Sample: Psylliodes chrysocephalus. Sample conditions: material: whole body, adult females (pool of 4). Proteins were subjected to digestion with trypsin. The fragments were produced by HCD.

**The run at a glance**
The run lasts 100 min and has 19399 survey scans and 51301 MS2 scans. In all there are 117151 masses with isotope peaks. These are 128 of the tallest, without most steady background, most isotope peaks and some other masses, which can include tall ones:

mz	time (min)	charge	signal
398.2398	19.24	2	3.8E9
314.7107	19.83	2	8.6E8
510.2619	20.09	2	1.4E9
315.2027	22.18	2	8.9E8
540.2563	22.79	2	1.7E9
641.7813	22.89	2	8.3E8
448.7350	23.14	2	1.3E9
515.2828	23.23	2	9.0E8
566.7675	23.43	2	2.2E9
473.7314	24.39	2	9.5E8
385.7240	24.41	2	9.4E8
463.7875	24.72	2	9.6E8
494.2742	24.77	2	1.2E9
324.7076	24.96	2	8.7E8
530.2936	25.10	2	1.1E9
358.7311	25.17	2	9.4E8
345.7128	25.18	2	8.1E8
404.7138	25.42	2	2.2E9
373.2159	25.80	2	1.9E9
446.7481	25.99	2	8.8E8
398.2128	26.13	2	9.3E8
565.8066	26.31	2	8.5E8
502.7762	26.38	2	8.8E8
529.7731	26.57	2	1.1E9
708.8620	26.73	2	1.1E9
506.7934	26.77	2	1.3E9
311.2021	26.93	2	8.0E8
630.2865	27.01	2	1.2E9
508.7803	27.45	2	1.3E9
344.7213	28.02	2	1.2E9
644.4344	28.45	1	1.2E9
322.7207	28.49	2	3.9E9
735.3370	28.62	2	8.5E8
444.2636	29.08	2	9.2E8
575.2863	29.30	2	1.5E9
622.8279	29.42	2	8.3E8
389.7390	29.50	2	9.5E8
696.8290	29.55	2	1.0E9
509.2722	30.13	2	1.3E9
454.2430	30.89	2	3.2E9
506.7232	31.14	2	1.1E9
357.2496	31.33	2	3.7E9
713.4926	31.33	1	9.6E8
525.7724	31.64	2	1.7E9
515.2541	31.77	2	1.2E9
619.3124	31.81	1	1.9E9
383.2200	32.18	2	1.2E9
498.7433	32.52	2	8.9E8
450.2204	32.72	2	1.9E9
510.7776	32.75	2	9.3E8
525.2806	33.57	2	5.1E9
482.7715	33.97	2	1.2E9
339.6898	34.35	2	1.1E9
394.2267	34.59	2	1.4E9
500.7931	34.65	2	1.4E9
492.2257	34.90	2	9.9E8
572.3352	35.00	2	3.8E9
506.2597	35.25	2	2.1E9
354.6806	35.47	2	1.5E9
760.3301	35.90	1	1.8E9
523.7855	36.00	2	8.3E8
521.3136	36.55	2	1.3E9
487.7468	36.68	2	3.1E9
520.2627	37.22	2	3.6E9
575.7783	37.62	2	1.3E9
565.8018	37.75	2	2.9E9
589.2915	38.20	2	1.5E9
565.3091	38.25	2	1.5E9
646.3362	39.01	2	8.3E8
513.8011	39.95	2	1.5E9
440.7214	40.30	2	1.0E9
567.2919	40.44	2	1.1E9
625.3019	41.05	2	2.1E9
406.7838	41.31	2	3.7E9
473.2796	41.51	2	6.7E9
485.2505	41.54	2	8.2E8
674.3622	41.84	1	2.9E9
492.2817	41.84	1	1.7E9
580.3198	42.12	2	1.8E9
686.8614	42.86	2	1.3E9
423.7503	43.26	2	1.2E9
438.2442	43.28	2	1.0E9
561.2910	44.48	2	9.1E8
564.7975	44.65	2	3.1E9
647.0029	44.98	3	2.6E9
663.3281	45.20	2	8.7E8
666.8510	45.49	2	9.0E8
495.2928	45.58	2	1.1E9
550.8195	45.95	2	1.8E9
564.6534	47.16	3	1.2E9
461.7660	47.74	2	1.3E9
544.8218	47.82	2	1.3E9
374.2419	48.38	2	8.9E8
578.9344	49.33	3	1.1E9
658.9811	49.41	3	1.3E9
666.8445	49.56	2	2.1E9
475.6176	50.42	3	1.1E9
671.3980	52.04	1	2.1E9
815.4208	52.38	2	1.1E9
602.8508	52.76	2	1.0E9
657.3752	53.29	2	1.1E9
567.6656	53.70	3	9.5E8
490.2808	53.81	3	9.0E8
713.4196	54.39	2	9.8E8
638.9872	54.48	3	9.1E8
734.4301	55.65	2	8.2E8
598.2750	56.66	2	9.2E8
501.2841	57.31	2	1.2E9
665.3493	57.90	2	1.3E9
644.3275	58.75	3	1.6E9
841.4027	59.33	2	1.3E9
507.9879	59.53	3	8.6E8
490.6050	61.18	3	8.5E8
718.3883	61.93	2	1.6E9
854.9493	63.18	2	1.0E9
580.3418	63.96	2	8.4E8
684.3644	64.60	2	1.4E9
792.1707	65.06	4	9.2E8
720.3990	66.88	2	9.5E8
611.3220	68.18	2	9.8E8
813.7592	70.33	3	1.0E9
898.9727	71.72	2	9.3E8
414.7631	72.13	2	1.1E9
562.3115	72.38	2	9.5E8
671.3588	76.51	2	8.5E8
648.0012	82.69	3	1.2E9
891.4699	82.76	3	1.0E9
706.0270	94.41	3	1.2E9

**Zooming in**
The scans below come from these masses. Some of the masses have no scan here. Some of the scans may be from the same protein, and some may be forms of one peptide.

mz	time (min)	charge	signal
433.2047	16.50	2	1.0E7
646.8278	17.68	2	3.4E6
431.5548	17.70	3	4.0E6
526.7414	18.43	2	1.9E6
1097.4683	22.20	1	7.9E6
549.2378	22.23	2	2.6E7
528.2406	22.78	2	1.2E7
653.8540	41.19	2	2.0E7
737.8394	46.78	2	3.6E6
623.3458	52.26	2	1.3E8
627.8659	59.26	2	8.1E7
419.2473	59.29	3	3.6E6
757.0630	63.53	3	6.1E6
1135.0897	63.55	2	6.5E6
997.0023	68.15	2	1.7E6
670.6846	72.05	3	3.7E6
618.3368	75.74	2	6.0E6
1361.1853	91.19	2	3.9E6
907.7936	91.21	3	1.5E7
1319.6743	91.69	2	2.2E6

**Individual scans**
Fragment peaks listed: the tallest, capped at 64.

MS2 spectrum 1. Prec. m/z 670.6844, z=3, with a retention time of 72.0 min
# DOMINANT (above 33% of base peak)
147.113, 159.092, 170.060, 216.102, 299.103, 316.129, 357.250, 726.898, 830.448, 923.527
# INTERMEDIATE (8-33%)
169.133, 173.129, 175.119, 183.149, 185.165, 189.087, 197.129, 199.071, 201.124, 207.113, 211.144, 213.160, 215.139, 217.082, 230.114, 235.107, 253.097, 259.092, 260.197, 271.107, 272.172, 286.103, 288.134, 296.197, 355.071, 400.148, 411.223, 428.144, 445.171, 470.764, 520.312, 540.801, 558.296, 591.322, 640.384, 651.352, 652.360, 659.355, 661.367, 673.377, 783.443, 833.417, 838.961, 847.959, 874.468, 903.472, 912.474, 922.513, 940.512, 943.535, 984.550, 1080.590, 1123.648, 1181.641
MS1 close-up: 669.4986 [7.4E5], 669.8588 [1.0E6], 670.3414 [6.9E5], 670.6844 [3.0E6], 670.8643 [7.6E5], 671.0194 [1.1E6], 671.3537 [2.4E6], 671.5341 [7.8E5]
Assignment: WEEIGTLTHLYFYPLK (confident)
Source protein: MOSC domain-containing protein (PSYICH_LOCUS7848, A0A9P0CLJ0)
What each peak is: 147.113 [y1] | 260.197 [y2] | 357.250 [y3] | 520.312 [y4] | 830.448 [y6] | 943.535 [y7] | 1080.590 [y8] | 540.801 [y8²⁺] | 1181.641 [y9] | 591.322 [y9²⁺] | 726.898 [y12²⁺] | 783.443 [y13²⁺] | 847.959 [y14²⁺] | 912.474 [y15²⁺] | 316.129 [b2] | 445.171 [b3] | 838.961 [y14-H2O²⁺] | 903.472 [y15-H2O²⁺] | 288.134 [a2] | 183.149 [PL-CO internal] | 197.129 [TL-H2O internal] | 211.144 [PL internal] | 215.139 [TL internal] | 259.092 [EE internal] | 159.092 [immonium W]

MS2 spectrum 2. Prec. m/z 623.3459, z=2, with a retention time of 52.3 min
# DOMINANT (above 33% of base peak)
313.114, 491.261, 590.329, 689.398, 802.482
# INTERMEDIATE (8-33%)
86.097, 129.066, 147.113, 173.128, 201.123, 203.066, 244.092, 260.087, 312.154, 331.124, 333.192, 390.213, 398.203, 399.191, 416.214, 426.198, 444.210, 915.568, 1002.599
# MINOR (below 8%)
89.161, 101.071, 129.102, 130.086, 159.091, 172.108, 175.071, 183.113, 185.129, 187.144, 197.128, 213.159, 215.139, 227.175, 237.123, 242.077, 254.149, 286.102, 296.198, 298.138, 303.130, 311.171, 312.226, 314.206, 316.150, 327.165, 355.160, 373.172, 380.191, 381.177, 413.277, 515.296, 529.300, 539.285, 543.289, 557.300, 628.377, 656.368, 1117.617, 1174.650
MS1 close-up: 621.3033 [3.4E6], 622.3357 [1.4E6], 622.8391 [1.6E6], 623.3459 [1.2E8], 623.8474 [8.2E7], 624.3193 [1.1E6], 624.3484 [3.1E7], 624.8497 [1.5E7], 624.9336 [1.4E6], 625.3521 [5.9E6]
Assignment: AGDSIIVVTGWK (confident)
Source protein: Pyruvate kinase (PSYICH_LOCUS8214, A0A9P0GF63)
What each peak is: 147.113 [y1] | 333.192 [y2] | 390.213 [y3] | 491.261 [y4] | 590.329 [y5] | 689.398 [y6] | 802.482 [y7] | 915.568 [y8] | 1002.599 [y9] | 1117.617 [y10] | 1174.650 [y11] | 129.066 [b2] | 244.092 [b3] | 331.124 [b4] | 444.210 [b5] | 129.102 [y1-H2O] | 130.086 [y1-NH3] | 313.114 [b4-H2O] | 426.198 [b5-H2O] | 539.285 [b6-H2O] | 101.071 [a2] | 303.130 [a4] | 416.214 [a5] | 173.128 [SI-CO internal] | 175.071 [DS-CO internal] | 183.113 [SI-H2O internal] | 201.123 [SI internal] | 203.066 [DS internal] | 213.159 [IV internal] | 227.175 [II internal] | 242.077 [GDS-H2O internal] | 260.087 [GDS internal] | 296.198 [SII-H2O internal] | 298.138 [DSI-H2O internal] | 312.226 [IVV internal] | 314.206 [SII internal] | 316.150 [DSI internal] | 373.172 [GDSI internal] | 413.277 [SIIV internal] | 86.097 [immonium L/I] | 159.091 [immonium W]

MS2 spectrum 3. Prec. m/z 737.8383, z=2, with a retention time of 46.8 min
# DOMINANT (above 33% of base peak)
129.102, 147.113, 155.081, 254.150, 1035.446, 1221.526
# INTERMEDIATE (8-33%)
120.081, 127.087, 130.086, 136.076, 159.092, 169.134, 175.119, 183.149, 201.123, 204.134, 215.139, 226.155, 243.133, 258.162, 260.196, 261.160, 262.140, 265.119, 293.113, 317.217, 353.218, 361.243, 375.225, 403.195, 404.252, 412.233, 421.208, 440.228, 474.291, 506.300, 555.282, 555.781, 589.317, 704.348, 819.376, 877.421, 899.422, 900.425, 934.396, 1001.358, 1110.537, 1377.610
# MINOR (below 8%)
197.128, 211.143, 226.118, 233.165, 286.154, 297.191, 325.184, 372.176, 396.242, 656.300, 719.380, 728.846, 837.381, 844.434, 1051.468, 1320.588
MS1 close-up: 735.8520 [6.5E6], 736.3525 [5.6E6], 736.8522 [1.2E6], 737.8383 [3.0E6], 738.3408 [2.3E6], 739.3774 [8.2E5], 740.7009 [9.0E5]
Assignment: PGVWTDDDDVLDK (confident)
Source protein: Transferrin-like domain-containing protein (PSYICH_LOCUS2989, A0A9P0G9J0)
What each peak is: 147.113 [y1] | 262.140 [y2] | 375.225 [y3] | 474.291 [y4] | 589.317 [y5] | 704.348 [y6] | 819.376 [y7] | 934.396 [y8] | 1035.446 [y9] | 1221.526 [y10] | 1320.588 [y11] | 1377.610 [y12] | 155.081 [b2] | 254.150 [b3] | 440.228 [b4] | 656.300 [b6] | 129.102 [y1-H2O] | 130.086 [y1-NH3] | 127.087 [a2] | 226.155 [a3] | 412.233 [a4] | 258.162 [VW-CO internal] | 286.154 [VW internal] | 159.092 [immonium W]

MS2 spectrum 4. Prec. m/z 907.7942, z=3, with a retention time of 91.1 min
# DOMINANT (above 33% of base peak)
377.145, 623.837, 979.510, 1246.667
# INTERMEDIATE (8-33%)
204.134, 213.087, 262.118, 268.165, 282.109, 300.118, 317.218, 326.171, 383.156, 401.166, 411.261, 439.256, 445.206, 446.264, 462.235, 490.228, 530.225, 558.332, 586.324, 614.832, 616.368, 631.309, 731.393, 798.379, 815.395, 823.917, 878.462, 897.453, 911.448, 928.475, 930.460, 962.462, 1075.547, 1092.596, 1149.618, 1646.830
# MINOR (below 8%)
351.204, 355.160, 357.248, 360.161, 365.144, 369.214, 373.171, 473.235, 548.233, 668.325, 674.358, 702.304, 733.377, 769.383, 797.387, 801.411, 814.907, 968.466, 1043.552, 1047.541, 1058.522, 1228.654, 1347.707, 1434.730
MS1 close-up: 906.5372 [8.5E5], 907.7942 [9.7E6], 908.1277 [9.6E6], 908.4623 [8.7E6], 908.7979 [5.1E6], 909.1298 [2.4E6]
Assignment: FNDIPDLLFPDSTPGLTFDGLELGK (confident)
Source protein: Transferrin-like domain-containing protein (PSYICH_LOCUS2989, A0A9P0G9J0)
What each peak is: 204.134 [y2] | 317.218 [y3] | 446.264 [y4] | 616.368 [y6] | 731.393 [y7] | 878.462 [y8] | 979.510 [y9] | 1092.596 [y10] | 1149.618 [y11] | 1246.667 [y12] | 623.837 [y12²⁺] | 1347.707 [y13] | 674.358 [y13²⁺] | 1434.730 [y14] | 1646.830 [y16] | 823.917 [y16²⁺] | 897.453 [y17²⁺] | 262.118 [b2] | 377.145 [b3] | 490.228 [b4] | 702.304 [b6] | 815.395 [b7] | 928.475 [b8] | 1075.547 [b9] | 1228.654 [y12-H2O] | 614.832 [y12-H2O²⁺] | 814.907 [y16-H2O²⁺] | 797.387 [b7-H2O] | 911.448 [b8-NH3] | 1058.522 [b9-NH3] | 462.235 [a4] | 213.087 [PD internal] | 268.165 [PGL internal] | 282.109 [PDS-H2O internal] | 300.118 [PDS internal] | 326.171 [DIP internal] | 369.214 [TPGL internal] | 401.166 [PDST internal] | 439.256 [IPDL internal] | 586.324 [PDLLF internal] | 631.309 [PGLTFD internal]

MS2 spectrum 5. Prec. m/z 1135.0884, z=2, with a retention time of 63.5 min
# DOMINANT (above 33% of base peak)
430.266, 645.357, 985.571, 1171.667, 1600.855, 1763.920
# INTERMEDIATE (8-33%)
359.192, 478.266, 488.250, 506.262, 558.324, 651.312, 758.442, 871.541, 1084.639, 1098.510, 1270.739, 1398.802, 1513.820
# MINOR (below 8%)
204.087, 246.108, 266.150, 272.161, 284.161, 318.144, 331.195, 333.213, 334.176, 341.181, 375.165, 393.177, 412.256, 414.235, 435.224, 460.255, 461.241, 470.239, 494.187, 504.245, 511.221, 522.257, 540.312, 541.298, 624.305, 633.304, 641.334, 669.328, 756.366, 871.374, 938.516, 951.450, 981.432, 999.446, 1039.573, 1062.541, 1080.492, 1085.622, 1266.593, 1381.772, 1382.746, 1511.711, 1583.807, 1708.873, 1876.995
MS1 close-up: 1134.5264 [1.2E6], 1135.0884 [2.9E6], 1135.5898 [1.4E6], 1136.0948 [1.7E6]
Assignment: FSTGLYSDQVSVNLISQPSVK (confident)
Source protein: MOSC domain-containing protein (PSYICH_LOCUS7848, A0A9P0CLJ0)
What each peak is: 333.213 [y3] | 430.266 [y4] | 558.324 [y5] | 645.357 [y6] | 758.442 [y7] | 985.571 [y9] | 1084.639 [y10] | 1171.667 [y11] | 1270.739 [y12] | 1398.802 [y13] | 1513.820 [y14] | 1600.855 [y15] | 1763.920 [y16] | 1876.995 [y17] | 393.177 [b4] | 506.262 [b5] | 669.328 [b6] | 756.366 [b7] | 871.374 [b8] | 999.446 [b9] | 1098.510 [b10] | 412.256 [y4-H2O] | 540.312 [y5-H2O] | 541.298 [y5-NH3] | 1381.772 [y13-NH3] | 318.144 [b3-H2O] | 375.165 [b4-H2O] | 488.250 [b5-H2O] | 651.312 [b6-H2O] | 981.432 [b9-H2O] | 1080.492 [b10-H2O] | 1266.593 [b12-H2O] | 478.266 [a5] | 641.334 [a6] | 246.108 [STG internal] | 266.150 [PSV-H2O internal] | 272.161 [TGL internal] | 284.161 [PSV internal] | 334.176 [GLY internal] | 359.192 [STGL internal] | 414.235 [QVSV internal] | 435.224 [TGLY internal] | 494.187 [YSDQ internal]

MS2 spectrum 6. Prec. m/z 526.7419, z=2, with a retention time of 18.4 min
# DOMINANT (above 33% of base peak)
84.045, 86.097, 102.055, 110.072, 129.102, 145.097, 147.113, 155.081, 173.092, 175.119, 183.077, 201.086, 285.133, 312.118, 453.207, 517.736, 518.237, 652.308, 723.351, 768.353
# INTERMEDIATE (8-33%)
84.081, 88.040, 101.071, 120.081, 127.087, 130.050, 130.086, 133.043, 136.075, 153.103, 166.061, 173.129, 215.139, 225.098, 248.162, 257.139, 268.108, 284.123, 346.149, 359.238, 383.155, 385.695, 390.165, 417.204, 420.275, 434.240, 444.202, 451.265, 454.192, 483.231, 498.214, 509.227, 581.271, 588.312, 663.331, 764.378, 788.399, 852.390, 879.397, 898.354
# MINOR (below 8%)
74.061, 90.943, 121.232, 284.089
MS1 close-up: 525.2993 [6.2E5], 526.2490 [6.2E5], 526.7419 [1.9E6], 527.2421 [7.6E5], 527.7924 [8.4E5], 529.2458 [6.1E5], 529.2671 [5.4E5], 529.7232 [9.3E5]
Assignment: EAEAAM[Oxidation]WTK (confident)
Source protein: Pyruvate kinase (PSYICH_LOCUS8214, A0A9P0GF63)
What each peak is: 147.113 [y1] | 248.162 [y2] | 434.240 [y3] | 581.271 [y4] | 652.308 [y5] | 723.351 [y6] | 852.390 [y7] | 201.086 [b2] | 129.102 [y1-H2O] | 130.086 [y1-NH3] | 588.312 [y5-CH4SO] | 453.207 [y8-H2O²⁺] | 183.077 [b2-H2O] | 312.118 [b3-H2O] | 383.155 [b4-H2O] | 454.192 [b5-H2O] | 102.055 [a1] | 173.092 [a2] | 517.736 [parent-H2O²⁺] | 518.237 [parent-NH3²⁺] | 74.061 [immonium T] | 84.045 [immonium E-H2O] | 84.081 [immonium K-NH3]

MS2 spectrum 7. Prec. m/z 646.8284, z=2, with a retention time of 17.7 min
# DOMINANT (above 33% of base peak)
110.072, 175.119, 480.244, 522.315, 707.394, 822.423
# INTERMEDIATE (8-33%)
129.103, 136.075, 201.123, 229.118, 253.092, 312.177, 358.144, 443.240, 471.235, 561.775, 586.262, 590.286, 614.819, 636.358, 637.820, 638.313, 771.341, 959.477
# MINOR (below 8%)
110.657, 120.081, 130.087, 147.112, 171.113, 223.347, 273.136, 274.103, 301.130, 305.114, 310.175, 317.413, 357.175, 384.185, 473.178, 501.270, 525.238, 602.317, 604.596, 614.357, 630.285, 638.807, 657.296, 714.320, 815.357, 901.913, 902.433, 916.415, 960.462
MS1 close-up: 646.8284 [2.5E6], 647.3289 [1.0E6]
Assignment: LGYHDANPIHR (confident)
Source protein: MOSC domain-containing protein (PSYICH_LOCUS7848, A0A9P0CLJ0)
What each peak is: 175.119 [y1] | 312.177 [y2] | 522.315 [y4] | 636.358 [y5] | 707.394 [y6] | 822.423 [y7] | 959.477 [y8] | 480.244 [y8²⁺] | 561.775 [y9²⁺] | 590.286 [y10²⁺] | 171.113 [b2] | 471.235 [b4] | 586.262 [b5] | 657.296 [b6] | 771.341 [b7] | 443.240 [a4] | 637.820 [parent-H2O²⁺] | 638.313 [parent-NH3²⁺] | 253.092 [HD internal] | 273.136 [YH-CO internal] | 301.130 [YH internal] | 473.178 [GYHD internal] | 110.072 [immonium H] | 136.075 [immonium Y]

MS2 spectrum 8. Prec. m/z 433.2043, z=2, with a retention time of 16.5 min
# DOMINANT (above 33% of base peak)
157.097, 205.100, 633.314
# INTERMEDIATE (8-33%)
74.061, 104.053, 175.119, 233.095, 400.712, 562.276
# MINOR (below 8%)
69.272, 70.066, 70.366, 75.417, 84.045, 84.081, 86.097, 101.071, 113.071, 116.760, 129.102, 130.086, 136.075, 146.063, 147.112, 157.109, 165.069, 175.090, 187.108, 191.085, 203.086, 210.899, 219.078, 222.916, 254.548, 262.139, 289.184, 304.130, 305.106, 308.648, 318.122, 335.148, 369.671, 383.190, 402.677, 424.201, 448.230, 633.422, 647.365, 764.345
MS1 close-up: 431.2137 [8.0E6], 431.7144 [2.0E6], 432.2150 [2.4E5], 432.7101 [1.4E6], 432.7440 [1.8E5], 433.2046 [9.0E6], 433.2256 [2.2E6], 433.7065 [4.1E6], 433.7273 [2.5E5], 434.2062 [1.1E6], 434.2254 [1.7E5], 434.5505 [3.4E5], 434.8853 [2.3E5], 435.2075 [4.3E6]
Assignment: TMANIC[Carbamidomethyl]R (confident)
Source protein: Pyruvate kinase (PSYICH_LOCUS8214, A0A9P0GF63)
What each peak is: 175.119 [y1] | 335.148 [y2] | 448.230 [y3] | 562.276 [y4] | 633.314 [y5] | 764.345 [y6] | 233.095 [b2] | 304.130 [b3] | 157.109 [y1-H2O] | 318.122 [y2-NH3] | 308.648 [y5-NH3²⁺] | 74.061 [a1] | 205.100 [a2] | 424.201 [parent-H2O²⁺] | 175.090 [MA-CO internal] | 203.086 [MA internal] | 86.097 [immonium L/I] | 104.053 [immonium M]

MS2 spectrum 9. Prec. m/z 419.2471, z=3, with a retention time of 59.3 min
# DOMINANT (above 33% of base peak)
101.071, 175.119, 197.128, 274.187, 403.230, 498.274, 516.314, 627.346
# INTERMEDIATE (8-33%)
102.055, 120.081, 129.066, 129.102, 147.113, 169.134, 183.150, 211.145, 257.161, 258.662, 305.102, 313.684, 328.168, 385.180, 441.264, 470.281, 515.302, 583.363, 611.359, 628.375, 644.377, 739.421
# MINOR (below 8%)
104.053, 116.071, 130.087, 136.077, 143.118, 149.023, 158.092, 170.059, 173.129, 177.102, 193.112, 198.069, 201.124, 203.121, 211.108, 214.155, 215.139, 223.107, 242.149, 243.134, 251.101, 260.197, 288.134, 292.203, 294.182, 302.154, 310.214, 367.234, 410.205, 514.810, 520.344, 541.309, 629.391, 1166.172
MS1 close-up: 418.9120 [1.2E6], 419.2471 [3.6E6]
Assignment: LPVMGLQLEVR isolated at M+1 (confident)
Source protein: MOSC domain-containing protein (PSYICH_LOCUS7848, A0A9P0CLJ0)
What each peak is: 175.119 [y1] | 274.187 [y2] | 403.230 [y3] | 516.314 [y4] | 258.662 [y4²⁺] | 644.377 [y5] | 211.145 [b2] | 310.214 [b3] | 498.274 [b5] | 611.359 [b6] | 739.421 [b7] | 158.092 [y1-NH3] | 257.161 [y2-NH3] | 193.112 [y3-H2O²⁺] | 627.346 [y5-NH3] | 313.684 [y5-H2O²⁺] | 292.203 [b3-H2O] | 183.150 [a2] | 470.281 [a5] | 583.363 [a6] | 169.134 [PV-CO internal] | 197.128 [PV internal] | 214.155 [LQ-CO internal] | 215.139 [LE-CO internal] | 242.149 [LQ internal] | 243.134 [LE internal] | 302.154 [MGL internal] | 328.168 [PVM internal] | 101.071 [immonium Q] | 102.055 [immonium E] | 104.053 [immonium M]

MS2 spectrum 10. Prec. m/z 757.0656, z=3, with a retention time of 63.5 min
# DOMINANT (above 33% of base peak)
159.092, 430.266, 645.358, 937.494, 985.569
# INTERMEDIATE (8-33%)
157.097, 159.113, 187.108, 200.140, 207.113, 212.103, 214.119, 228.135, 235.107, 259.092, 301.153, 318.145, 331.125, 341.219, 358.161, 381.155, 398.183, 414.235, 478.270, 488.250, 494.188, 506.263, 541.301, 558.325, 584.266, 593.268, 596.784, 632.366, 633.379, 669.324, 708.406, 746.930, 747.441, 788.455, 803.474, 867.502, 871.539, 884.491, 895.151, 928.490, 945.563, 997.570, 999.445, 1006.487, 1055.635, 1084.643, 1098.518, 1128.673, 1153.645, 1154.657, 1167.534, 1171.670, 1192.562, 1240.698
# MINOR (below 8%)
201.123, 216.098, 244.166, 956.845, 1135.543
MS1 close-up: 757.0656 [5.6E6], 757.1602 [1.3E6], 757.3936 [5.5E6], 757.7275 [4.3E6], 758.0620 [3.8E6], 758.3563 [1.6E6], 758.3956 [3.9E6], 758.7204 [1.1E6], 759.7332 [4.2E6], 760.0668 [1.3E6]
The same neutral mass as scan 5, in a different charge state and at about the same time. Recurring here: that scan's b9, b10, y4, y5, y6, y9, y10 and y11.
Assignment: FSTGLYSDQVSVNLISQPSVK (confident)
Source protein: MOSC domain-containing protein (PSYICH_LOCUS7848, A0A9P0CLJ0)
What each peak is: 430.266 [y4] | 558.325 [y5] | 645.358 [y6] | 985.569 [y9] | 1084.643 [y10] | 1171.670 [y11] | 235.107 [b2] | 506.263 [b5] | 669.324 [b6] | 999.445 [b9] | 1098.518 [b10] | 541.301 [y5-NH3] | 1154.657 [y11-NH3] | 318.145 [b3-H2O] | 488.250 [b5-H2O] | 1167.534 [b11-H2O] | 207.113 [a2] | 478.270 [a5] | 159.113 [VS-CO internal] | 187.108 [VS internal] | 200.140 [QV-CO internal] | 201.123 [IS internal] | 214.119 [VN internal] | 216.098 [SQ internal] | 228.135 [QV internal] | 301.153 [SVN internal] | 331.125 [SDQ internal] | 341.219 [NLI internal] | 414.235 [QVSV internal] | 494.188 [YSDQ internal]
Probably co-isolated: NPWPNVDAHSGVLLQYYGLK [z=3] - 212.103 [b2] | 398.183 [b3] | 884.491 [y7] | 997.570 [y8] | 1240.698 [y11]

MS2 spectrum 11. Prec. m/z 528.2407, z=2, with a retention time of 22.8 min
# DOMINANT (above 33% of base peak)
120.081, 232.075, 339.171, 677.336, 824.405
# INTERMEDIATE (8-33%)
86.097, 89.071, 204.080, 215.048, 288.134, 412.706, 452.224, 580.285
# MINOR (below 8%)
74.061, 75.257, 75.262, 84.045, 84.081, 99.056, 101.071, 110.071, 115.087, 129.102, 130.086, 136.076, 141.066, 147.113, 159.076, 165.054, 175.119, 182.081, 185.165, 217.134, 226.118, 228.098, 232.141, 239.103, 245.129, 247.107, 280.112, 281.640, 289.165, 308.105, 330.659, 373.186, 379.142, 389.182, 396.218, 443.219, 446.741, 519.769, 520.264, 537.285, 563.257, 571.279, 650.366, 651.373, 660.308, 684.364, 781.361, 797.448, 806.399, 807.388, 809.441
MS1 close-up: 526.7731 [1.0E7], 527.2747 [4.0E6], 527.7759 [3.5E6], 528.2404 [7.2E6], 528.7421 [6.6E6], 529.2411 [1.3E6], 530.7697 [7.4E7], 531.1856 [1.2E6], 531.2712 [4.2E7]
Assignment: AC[Carbamidomethyl]FPQYGGR (confident)
Source protein: Transferrin-like domain-containing protein (PSYICH_LOCUS2989, A0A9P0G9J0)
What each peak is: 175.119 [y1] | 232.141 [y2] | 289.165 [y3] | 452.224 [y4] | 580.285 [y5] | 677.336 [y6] | 339.171 [y6²⁺] | 824.405 [y7] | 412.706 [y7²⁺] | 232.075 [b2] | 379.142 [b3] | 563.257 [y5-NH3] | 660.308 [y6-NH3] | 330.659 [y6-NH3²⁺] | 204.080 [a2] | 217.134 [FP-CO internal] | 226.118 [PQ internal] | 245.129 [FP internal] | 280.112 [C[Carbamidomethyl]F-CO internal] | 308.105 [C[Carbamidomethyl]F internal] | 373.186 [FPQ internal] | 389.182 [PQY internal] | 84.045 [immonium Q-NH3] | 101.071 [immonium Q] | 120.081 [immonium F] | 136.076 [immonium Y]
Probably co-isolated: QMLLQHMR [z=2] - 443.219 [y3] | 571.279 [y4] | 684.364 [y5] | 797.448 [y6]

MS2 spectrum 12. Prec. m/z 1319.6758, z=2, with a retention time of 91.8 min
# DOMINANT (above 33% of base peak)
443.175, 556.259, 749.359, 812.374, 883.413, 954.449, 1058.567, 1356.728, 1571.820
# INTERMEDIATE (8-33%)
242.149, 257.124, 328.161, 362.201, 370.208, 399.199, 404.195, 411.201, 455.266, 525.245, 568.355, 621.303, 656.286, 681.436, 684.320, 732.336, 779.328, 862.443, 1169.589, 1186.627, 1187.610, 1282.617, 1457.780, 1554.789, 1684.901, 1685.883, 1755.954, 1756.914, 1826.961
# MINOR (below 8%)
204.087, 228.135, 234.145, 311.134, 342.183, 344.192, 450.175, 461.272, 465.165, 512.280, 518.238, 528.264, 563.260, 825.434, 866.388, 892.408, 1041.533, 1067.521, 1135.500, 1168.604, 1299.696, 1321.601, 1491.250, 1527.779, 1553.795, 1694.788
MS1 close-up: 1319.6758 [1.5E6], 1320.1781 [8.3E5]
Assignment: C[Pyro-carbamidomethyl]LWLQQAALNTGLQPVIQC[Carbamidomethyl]VQSK (leaning)
Source protein: Transferrin-like domain-containing protein (PSYICH_LOCUS2989, A0A9P0G9J0), if the peptide is right
What each peak is: 234.145 [y2] | 362.201 [y3] | 461.272 [y4] | 621.303 [y5] | 749.359 [y6] | 862.443 [y7] | 1058.567 [y9] | 1186.627 [y10] | 1299.696 [y11] | 1356.728 [y12] | 1457.780 [y13] | 1571.820 [y14] | 1684.901 [y15] | 1755.954 [y16] | 1826.961 [y17] | 443.175 [b3] | 556.259 [b4] | 684.320 [b5] | 812.374 [b6] | 883.413 [b7] | 954.449 [b8] | 1067.521 [b9] | 1282.617 [b11] | 344.192 [y3-H2O] | 732.336 [y6-NH3] | 1041.533 [y9-NH3] | 1168.604 [y10-H2O] | 1169.589 [y10-NH3] | 1553.795 [y14-H2O] | 1554.789 [y14-NH3] | 866.388 [b7-NH3] | 528.264 [a4] | 228.135 [LN internal] | 242.149 [LQ internal] | 257.124 [QQ internal] | 328.161 [QQA internal] | 370.208 [LQQ internal] | 399.199 [QQAA internal]

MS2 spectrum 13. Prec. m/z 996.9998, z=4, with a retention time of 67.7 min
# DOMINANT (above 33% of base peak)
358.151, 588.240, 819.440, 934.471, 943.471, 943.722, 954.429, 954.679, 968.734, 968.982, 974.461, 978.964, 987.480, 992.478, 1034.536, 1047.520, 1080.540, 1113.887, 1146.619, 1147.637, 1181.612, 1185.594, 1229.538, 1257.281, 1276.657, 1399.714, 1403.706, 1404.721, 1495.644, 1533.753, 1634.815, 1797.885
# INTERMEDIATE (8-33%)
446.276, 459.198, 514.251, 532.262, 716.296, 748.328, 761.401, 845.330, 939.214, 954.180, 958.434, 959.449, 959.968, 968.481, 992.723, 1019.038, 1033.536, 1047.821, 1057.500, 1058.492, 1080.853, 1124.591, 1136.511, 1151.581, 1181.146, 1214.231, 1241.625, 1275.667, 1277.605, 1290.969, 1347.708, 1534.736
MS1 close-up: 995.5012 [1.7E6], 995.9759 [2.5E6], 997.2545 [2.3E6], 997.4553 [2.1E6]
Assignment: ITTDTITVNHFRPNLVVDGPGLKPYDEDDWEWIK isolated at M+1 (fairly confident)
Source protein: MOSC domain-containing protein (PSYICH_LOCUS7848, A0A9P0CLJ0)
What each peak is: 446.276 [y3] | 761.401 [y5] | 1495.644 [y11] | 748.328 [y11²⁺] | 974.461 [y16²⁺] | 1113.887 [y28³⁺] | 1151.581 [y29³⁺] | 1257.281 [y32³⁺] | 1290.969 [y33³⁺] | 968.481 [y33⁴⁺] | 532.262 [b5] | 1399.714 [b12] | 1019.038 [b18²⁺] | 1124.591 [b21²⁺] | 1181.146 [b22²⁺] | 514.251 [b5-H2O] | 968.734 [y33⁴⁺ isotope] | 968.982 [y33⁴⁺ 2nd isotope]

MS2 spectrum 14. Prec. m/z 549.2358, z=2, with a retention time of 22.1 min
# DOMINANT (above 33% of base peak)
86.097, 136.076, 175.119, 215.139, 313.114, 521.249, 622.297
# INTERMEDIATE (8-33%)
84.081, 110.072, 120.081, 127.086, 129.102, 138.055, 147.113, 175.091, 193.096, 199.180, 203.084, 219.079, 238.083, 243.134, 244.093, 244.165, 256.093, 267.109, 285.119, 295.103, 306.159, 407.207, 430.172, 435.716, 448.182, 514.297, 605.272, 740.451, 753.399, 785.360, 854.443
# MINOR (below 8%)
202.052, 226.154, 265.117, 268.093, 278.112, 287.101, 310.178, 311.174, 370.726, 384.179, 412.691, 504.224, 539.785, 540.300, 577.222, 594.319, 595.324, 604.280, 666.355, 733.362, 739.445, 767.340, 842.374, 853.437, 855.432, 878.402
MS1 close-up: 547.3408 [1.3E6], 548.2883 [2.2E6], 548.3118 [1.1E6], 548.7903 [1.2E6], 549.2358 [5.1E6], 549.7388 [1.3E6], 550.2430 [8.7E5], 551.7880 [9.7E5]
Assignment: [Gln->pyro-Glu]-QGSGYTNTMR (confident)
Source protein: Pyruvate kinase (PSYICH_LOCUS8214, A0A9P0GF63)
What each peak is: 175.119 [y1] | 306.159 [y2] | 407.207 [y3] | 521.249 [y4] | 622.297 [y5] | 785.360 [y6] | 842.374 [y7] | 256.093 [b3] | 313.114 [b4] | 577.222 [b6] | 504.224 [y4-NH3] | 605.272 [y5-NH3] | 384.179 [y6-H2O²⁺] | 412.691 [y7-H2O²⁺] | 238.083 [b3-H2O] | 295.103 [b4-H2O] | 285.119 [a4] | 265.117 [YT internal] | 448.182 [TNTM internal] | 136.076 [immonium Y]

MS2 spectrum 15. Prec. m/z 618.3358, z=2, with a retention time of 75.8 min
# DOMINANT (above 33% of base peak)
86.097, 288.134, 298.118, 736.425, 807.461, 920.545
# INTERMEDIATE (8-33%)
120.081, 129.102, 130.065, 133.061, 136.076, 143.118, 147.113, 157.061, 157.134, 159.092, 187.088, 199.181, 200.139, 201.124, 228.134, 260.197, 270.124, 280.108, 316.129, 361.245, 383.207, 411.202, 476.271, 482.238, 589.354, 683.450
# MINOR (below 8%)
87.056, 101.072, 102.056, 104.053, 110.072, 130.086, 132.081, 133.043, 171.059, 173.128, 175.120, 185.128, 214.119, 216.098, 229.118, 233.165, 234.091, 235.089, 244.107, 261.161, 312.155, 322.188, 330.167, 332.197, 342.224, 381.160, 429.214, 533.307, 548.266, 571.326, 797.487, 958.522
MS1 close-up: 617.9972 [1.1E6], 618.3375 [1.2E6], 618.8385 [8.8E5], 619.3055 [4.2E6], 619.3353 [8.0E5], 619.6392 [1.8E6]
Assignment: EWLAFIDTLK (confident)
Source protein: Transferrin-like domain-containing protein (PSYICH_LOCUS2989, A0A9P0G9J0)
What each peak is: 147.113 [y1] | 260.197 [y2] | 361.245 [y3] | 476.271 [y4] | 589.354 [y5] | 736.425 [y6] | 807.461 [y7] | 920.545 [y8] | 316.129 [b2] | 429.214 [b3] | 129.102 [y1-H2O] | 130.086 [y1-NH3] | 298.118 [b2-H2O] | 411.202 [b3-H2O] | 482.238 [b4-H2O] | 102.056 [a1] | 288.134 [a2] | 157.134 [LA-CO internal] | 185.128 [LA internal] | 201.124 [ID-CO internal] | 229.118 [ID internal] | 233.165 [FI-CO internal] | 261.161 [FI internal] | 312.155 [IDT-H2O internal] | 330.167 [IDT internal] | 332.197 [LAF internal] | 86.097 [immonium L/I] | 120.081 [immonium F] | 159.092 [immonium W]

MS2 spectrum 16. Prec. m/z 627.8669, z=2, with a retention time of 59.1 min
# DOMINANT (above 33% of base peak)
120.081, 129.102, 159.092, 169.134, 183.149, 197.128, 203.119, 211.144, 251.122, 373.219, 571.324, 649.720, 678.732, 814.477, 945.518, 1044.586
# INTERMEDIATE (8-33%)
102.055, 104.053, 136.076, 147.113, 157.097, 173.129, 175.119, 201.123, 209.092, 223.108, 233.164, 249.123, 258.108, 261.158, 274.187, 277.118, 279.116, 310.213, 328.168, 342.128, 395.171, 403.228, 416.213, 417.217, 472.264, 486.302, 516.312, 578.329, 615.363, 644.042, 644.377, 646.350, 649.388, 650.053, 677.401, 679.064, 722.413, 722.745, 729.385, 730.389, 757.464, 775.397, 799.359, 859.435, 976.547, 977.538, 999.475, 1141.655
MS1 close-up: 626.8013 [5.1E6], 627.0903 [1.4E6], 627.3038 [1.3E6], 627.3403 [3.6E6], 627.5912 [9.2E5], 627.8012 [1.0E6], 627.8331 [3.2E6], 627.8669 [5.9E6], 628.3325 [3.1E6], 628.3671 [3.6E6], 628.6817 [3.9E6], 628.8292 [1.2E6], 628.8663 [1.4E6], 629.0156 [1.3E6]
Assignment: LPVMGLQLEVR (confident)
Source protein: MOSC domain-containing protein (PSYICH_LOCUS7848, A0A9P0CLJ0)
What each peak is: 175.119 [y1] | 274.187 [y2] | 403.228 [y3] | 516.312 [y4] | 644.377 [y5] | 757.464 [y6] | 814.477 [y7] | 945.518 [y8] | 1044.586 [y9] | 571.324 [y10²⁺] | 211.144 [b2] | 310.213 [b3] | 183.149 [a2] | 328.168 [PVM internal] | 102.055 [immonium E] | 104.053 [immonium M]

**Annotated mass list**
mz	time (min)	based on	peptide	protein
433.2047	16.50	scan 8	TMANIC[Carbamidomethyl]R	Pyruvate kinase (A0A9P0GF63)
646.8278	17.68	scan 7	LGYHDANPIHR	MOSC domain-containing protein (A0A9P0CLJ0)
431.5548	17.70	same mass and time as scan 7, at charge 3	LGYHDANPIHR	MOSC domain-containing protein (A0A9P0CLJ0)
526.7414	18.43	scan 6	EAEAAM[Oxidation]WTK	Pyruvate kinase (A0A9P0GF63)
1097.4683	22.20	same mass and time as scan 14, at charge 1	[Gln->pyro-Glu]-QGSGYTNTMR	Pyruvate kinase (A0A9P0GF63)
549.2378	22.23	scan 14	[Gln->pyro-Glu]-QGSGYTNTMR	Pyruvate kinase (A0A9P0GF63)
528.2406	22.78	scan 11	AC[Carbamidomethyl]FPQYGGR	Transferrin-like domain-containing protein (A0A9P0G9J0)
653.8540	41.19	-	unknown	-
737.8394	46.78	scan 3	PGVWTDDDDVLDK	Transferrin-like domain-containing protein (A0A9P0G9J0)
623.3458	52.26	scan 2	AGDSIIVVTGWK	Pyruvate kinase (A0A9P0GF63)
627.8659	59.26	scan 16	LPVMGLQLEVR	MOSC domain-containing protein (A0A9P0CLJ0)
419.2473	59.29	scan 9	LPVMGLQLEVR isolated at M+1	MOSC domain-containing protein (A0A9P0CLJ0)
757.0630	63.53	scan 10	FSTGLYSDQVSVNLISQPSVK	MOSC domain-containing protein (A0A9P0CLJ0)
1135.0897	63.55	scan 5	FSTGLYSDQVSVNLISQPSVK	MOSC domain-containing protein (A0A9P0CLJ0)
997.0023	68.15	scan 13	ITTDTITVNHFRPNLVVDGPGLKPYDEDDWEWIK isolated at M+1	MOSC domain-containing protein (A0A9P0CLJ0)
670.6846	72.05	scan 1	WEEIGTLTHLYFYPLK	MOSC domain-containing protein (A0A9P0CLJ0)
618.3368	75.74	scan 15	EWLAFIDTLK	Transferrin-like domain-containing protein (A0A9P0G9J0)
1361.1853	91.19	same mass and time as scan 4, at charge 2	FNDIPDLLFPDSTPGLTFDGLELGK	Transferrin-like domain-containing protein (A0A9P0G9J0)
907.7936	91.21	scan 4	FNDIPDLLFPDSTPGLTFDGLELGK	Transferrin-like domain-containing protein (A0A9P0G9J0)
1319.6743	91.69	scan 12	C[Pyro-carbamidomethyl]LWLQQAALNTGLQPVIQC[Carbamidomethyl]VQSK (uncertain)	Transferrin-like domain-containing protein (A0A9P0G9J0), if the peptide is right

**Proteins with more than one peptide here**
- Scans 1, 5, 7, 9, 10, 13 and 16: 5 peptides of MOSC domain-containing protein (PSYICH_LOCUS7848, A0A9P0CLJ0). These scans cover residues 39-54, 179-189, 209-229, 235-268 and 317-327 of its 344 residues.
- Scans 2, 6, 8 and 14: 4 peptides of Pyruvate kinase (PSYICH_LOCUS8214, A0A9P0GF63). These scans cover residues 416-431 and 471-492 of its 510 residues.
- Scans 3, 4, 11 and 15: 4 peptides of Transferrin-like domain-containing protein (PSYICH_LOCUS2989, A0A9P0G9J0). These scans cover residues 176-188, 466-484 and 653-677 of its 718 residues. Scan 12 may belong here too.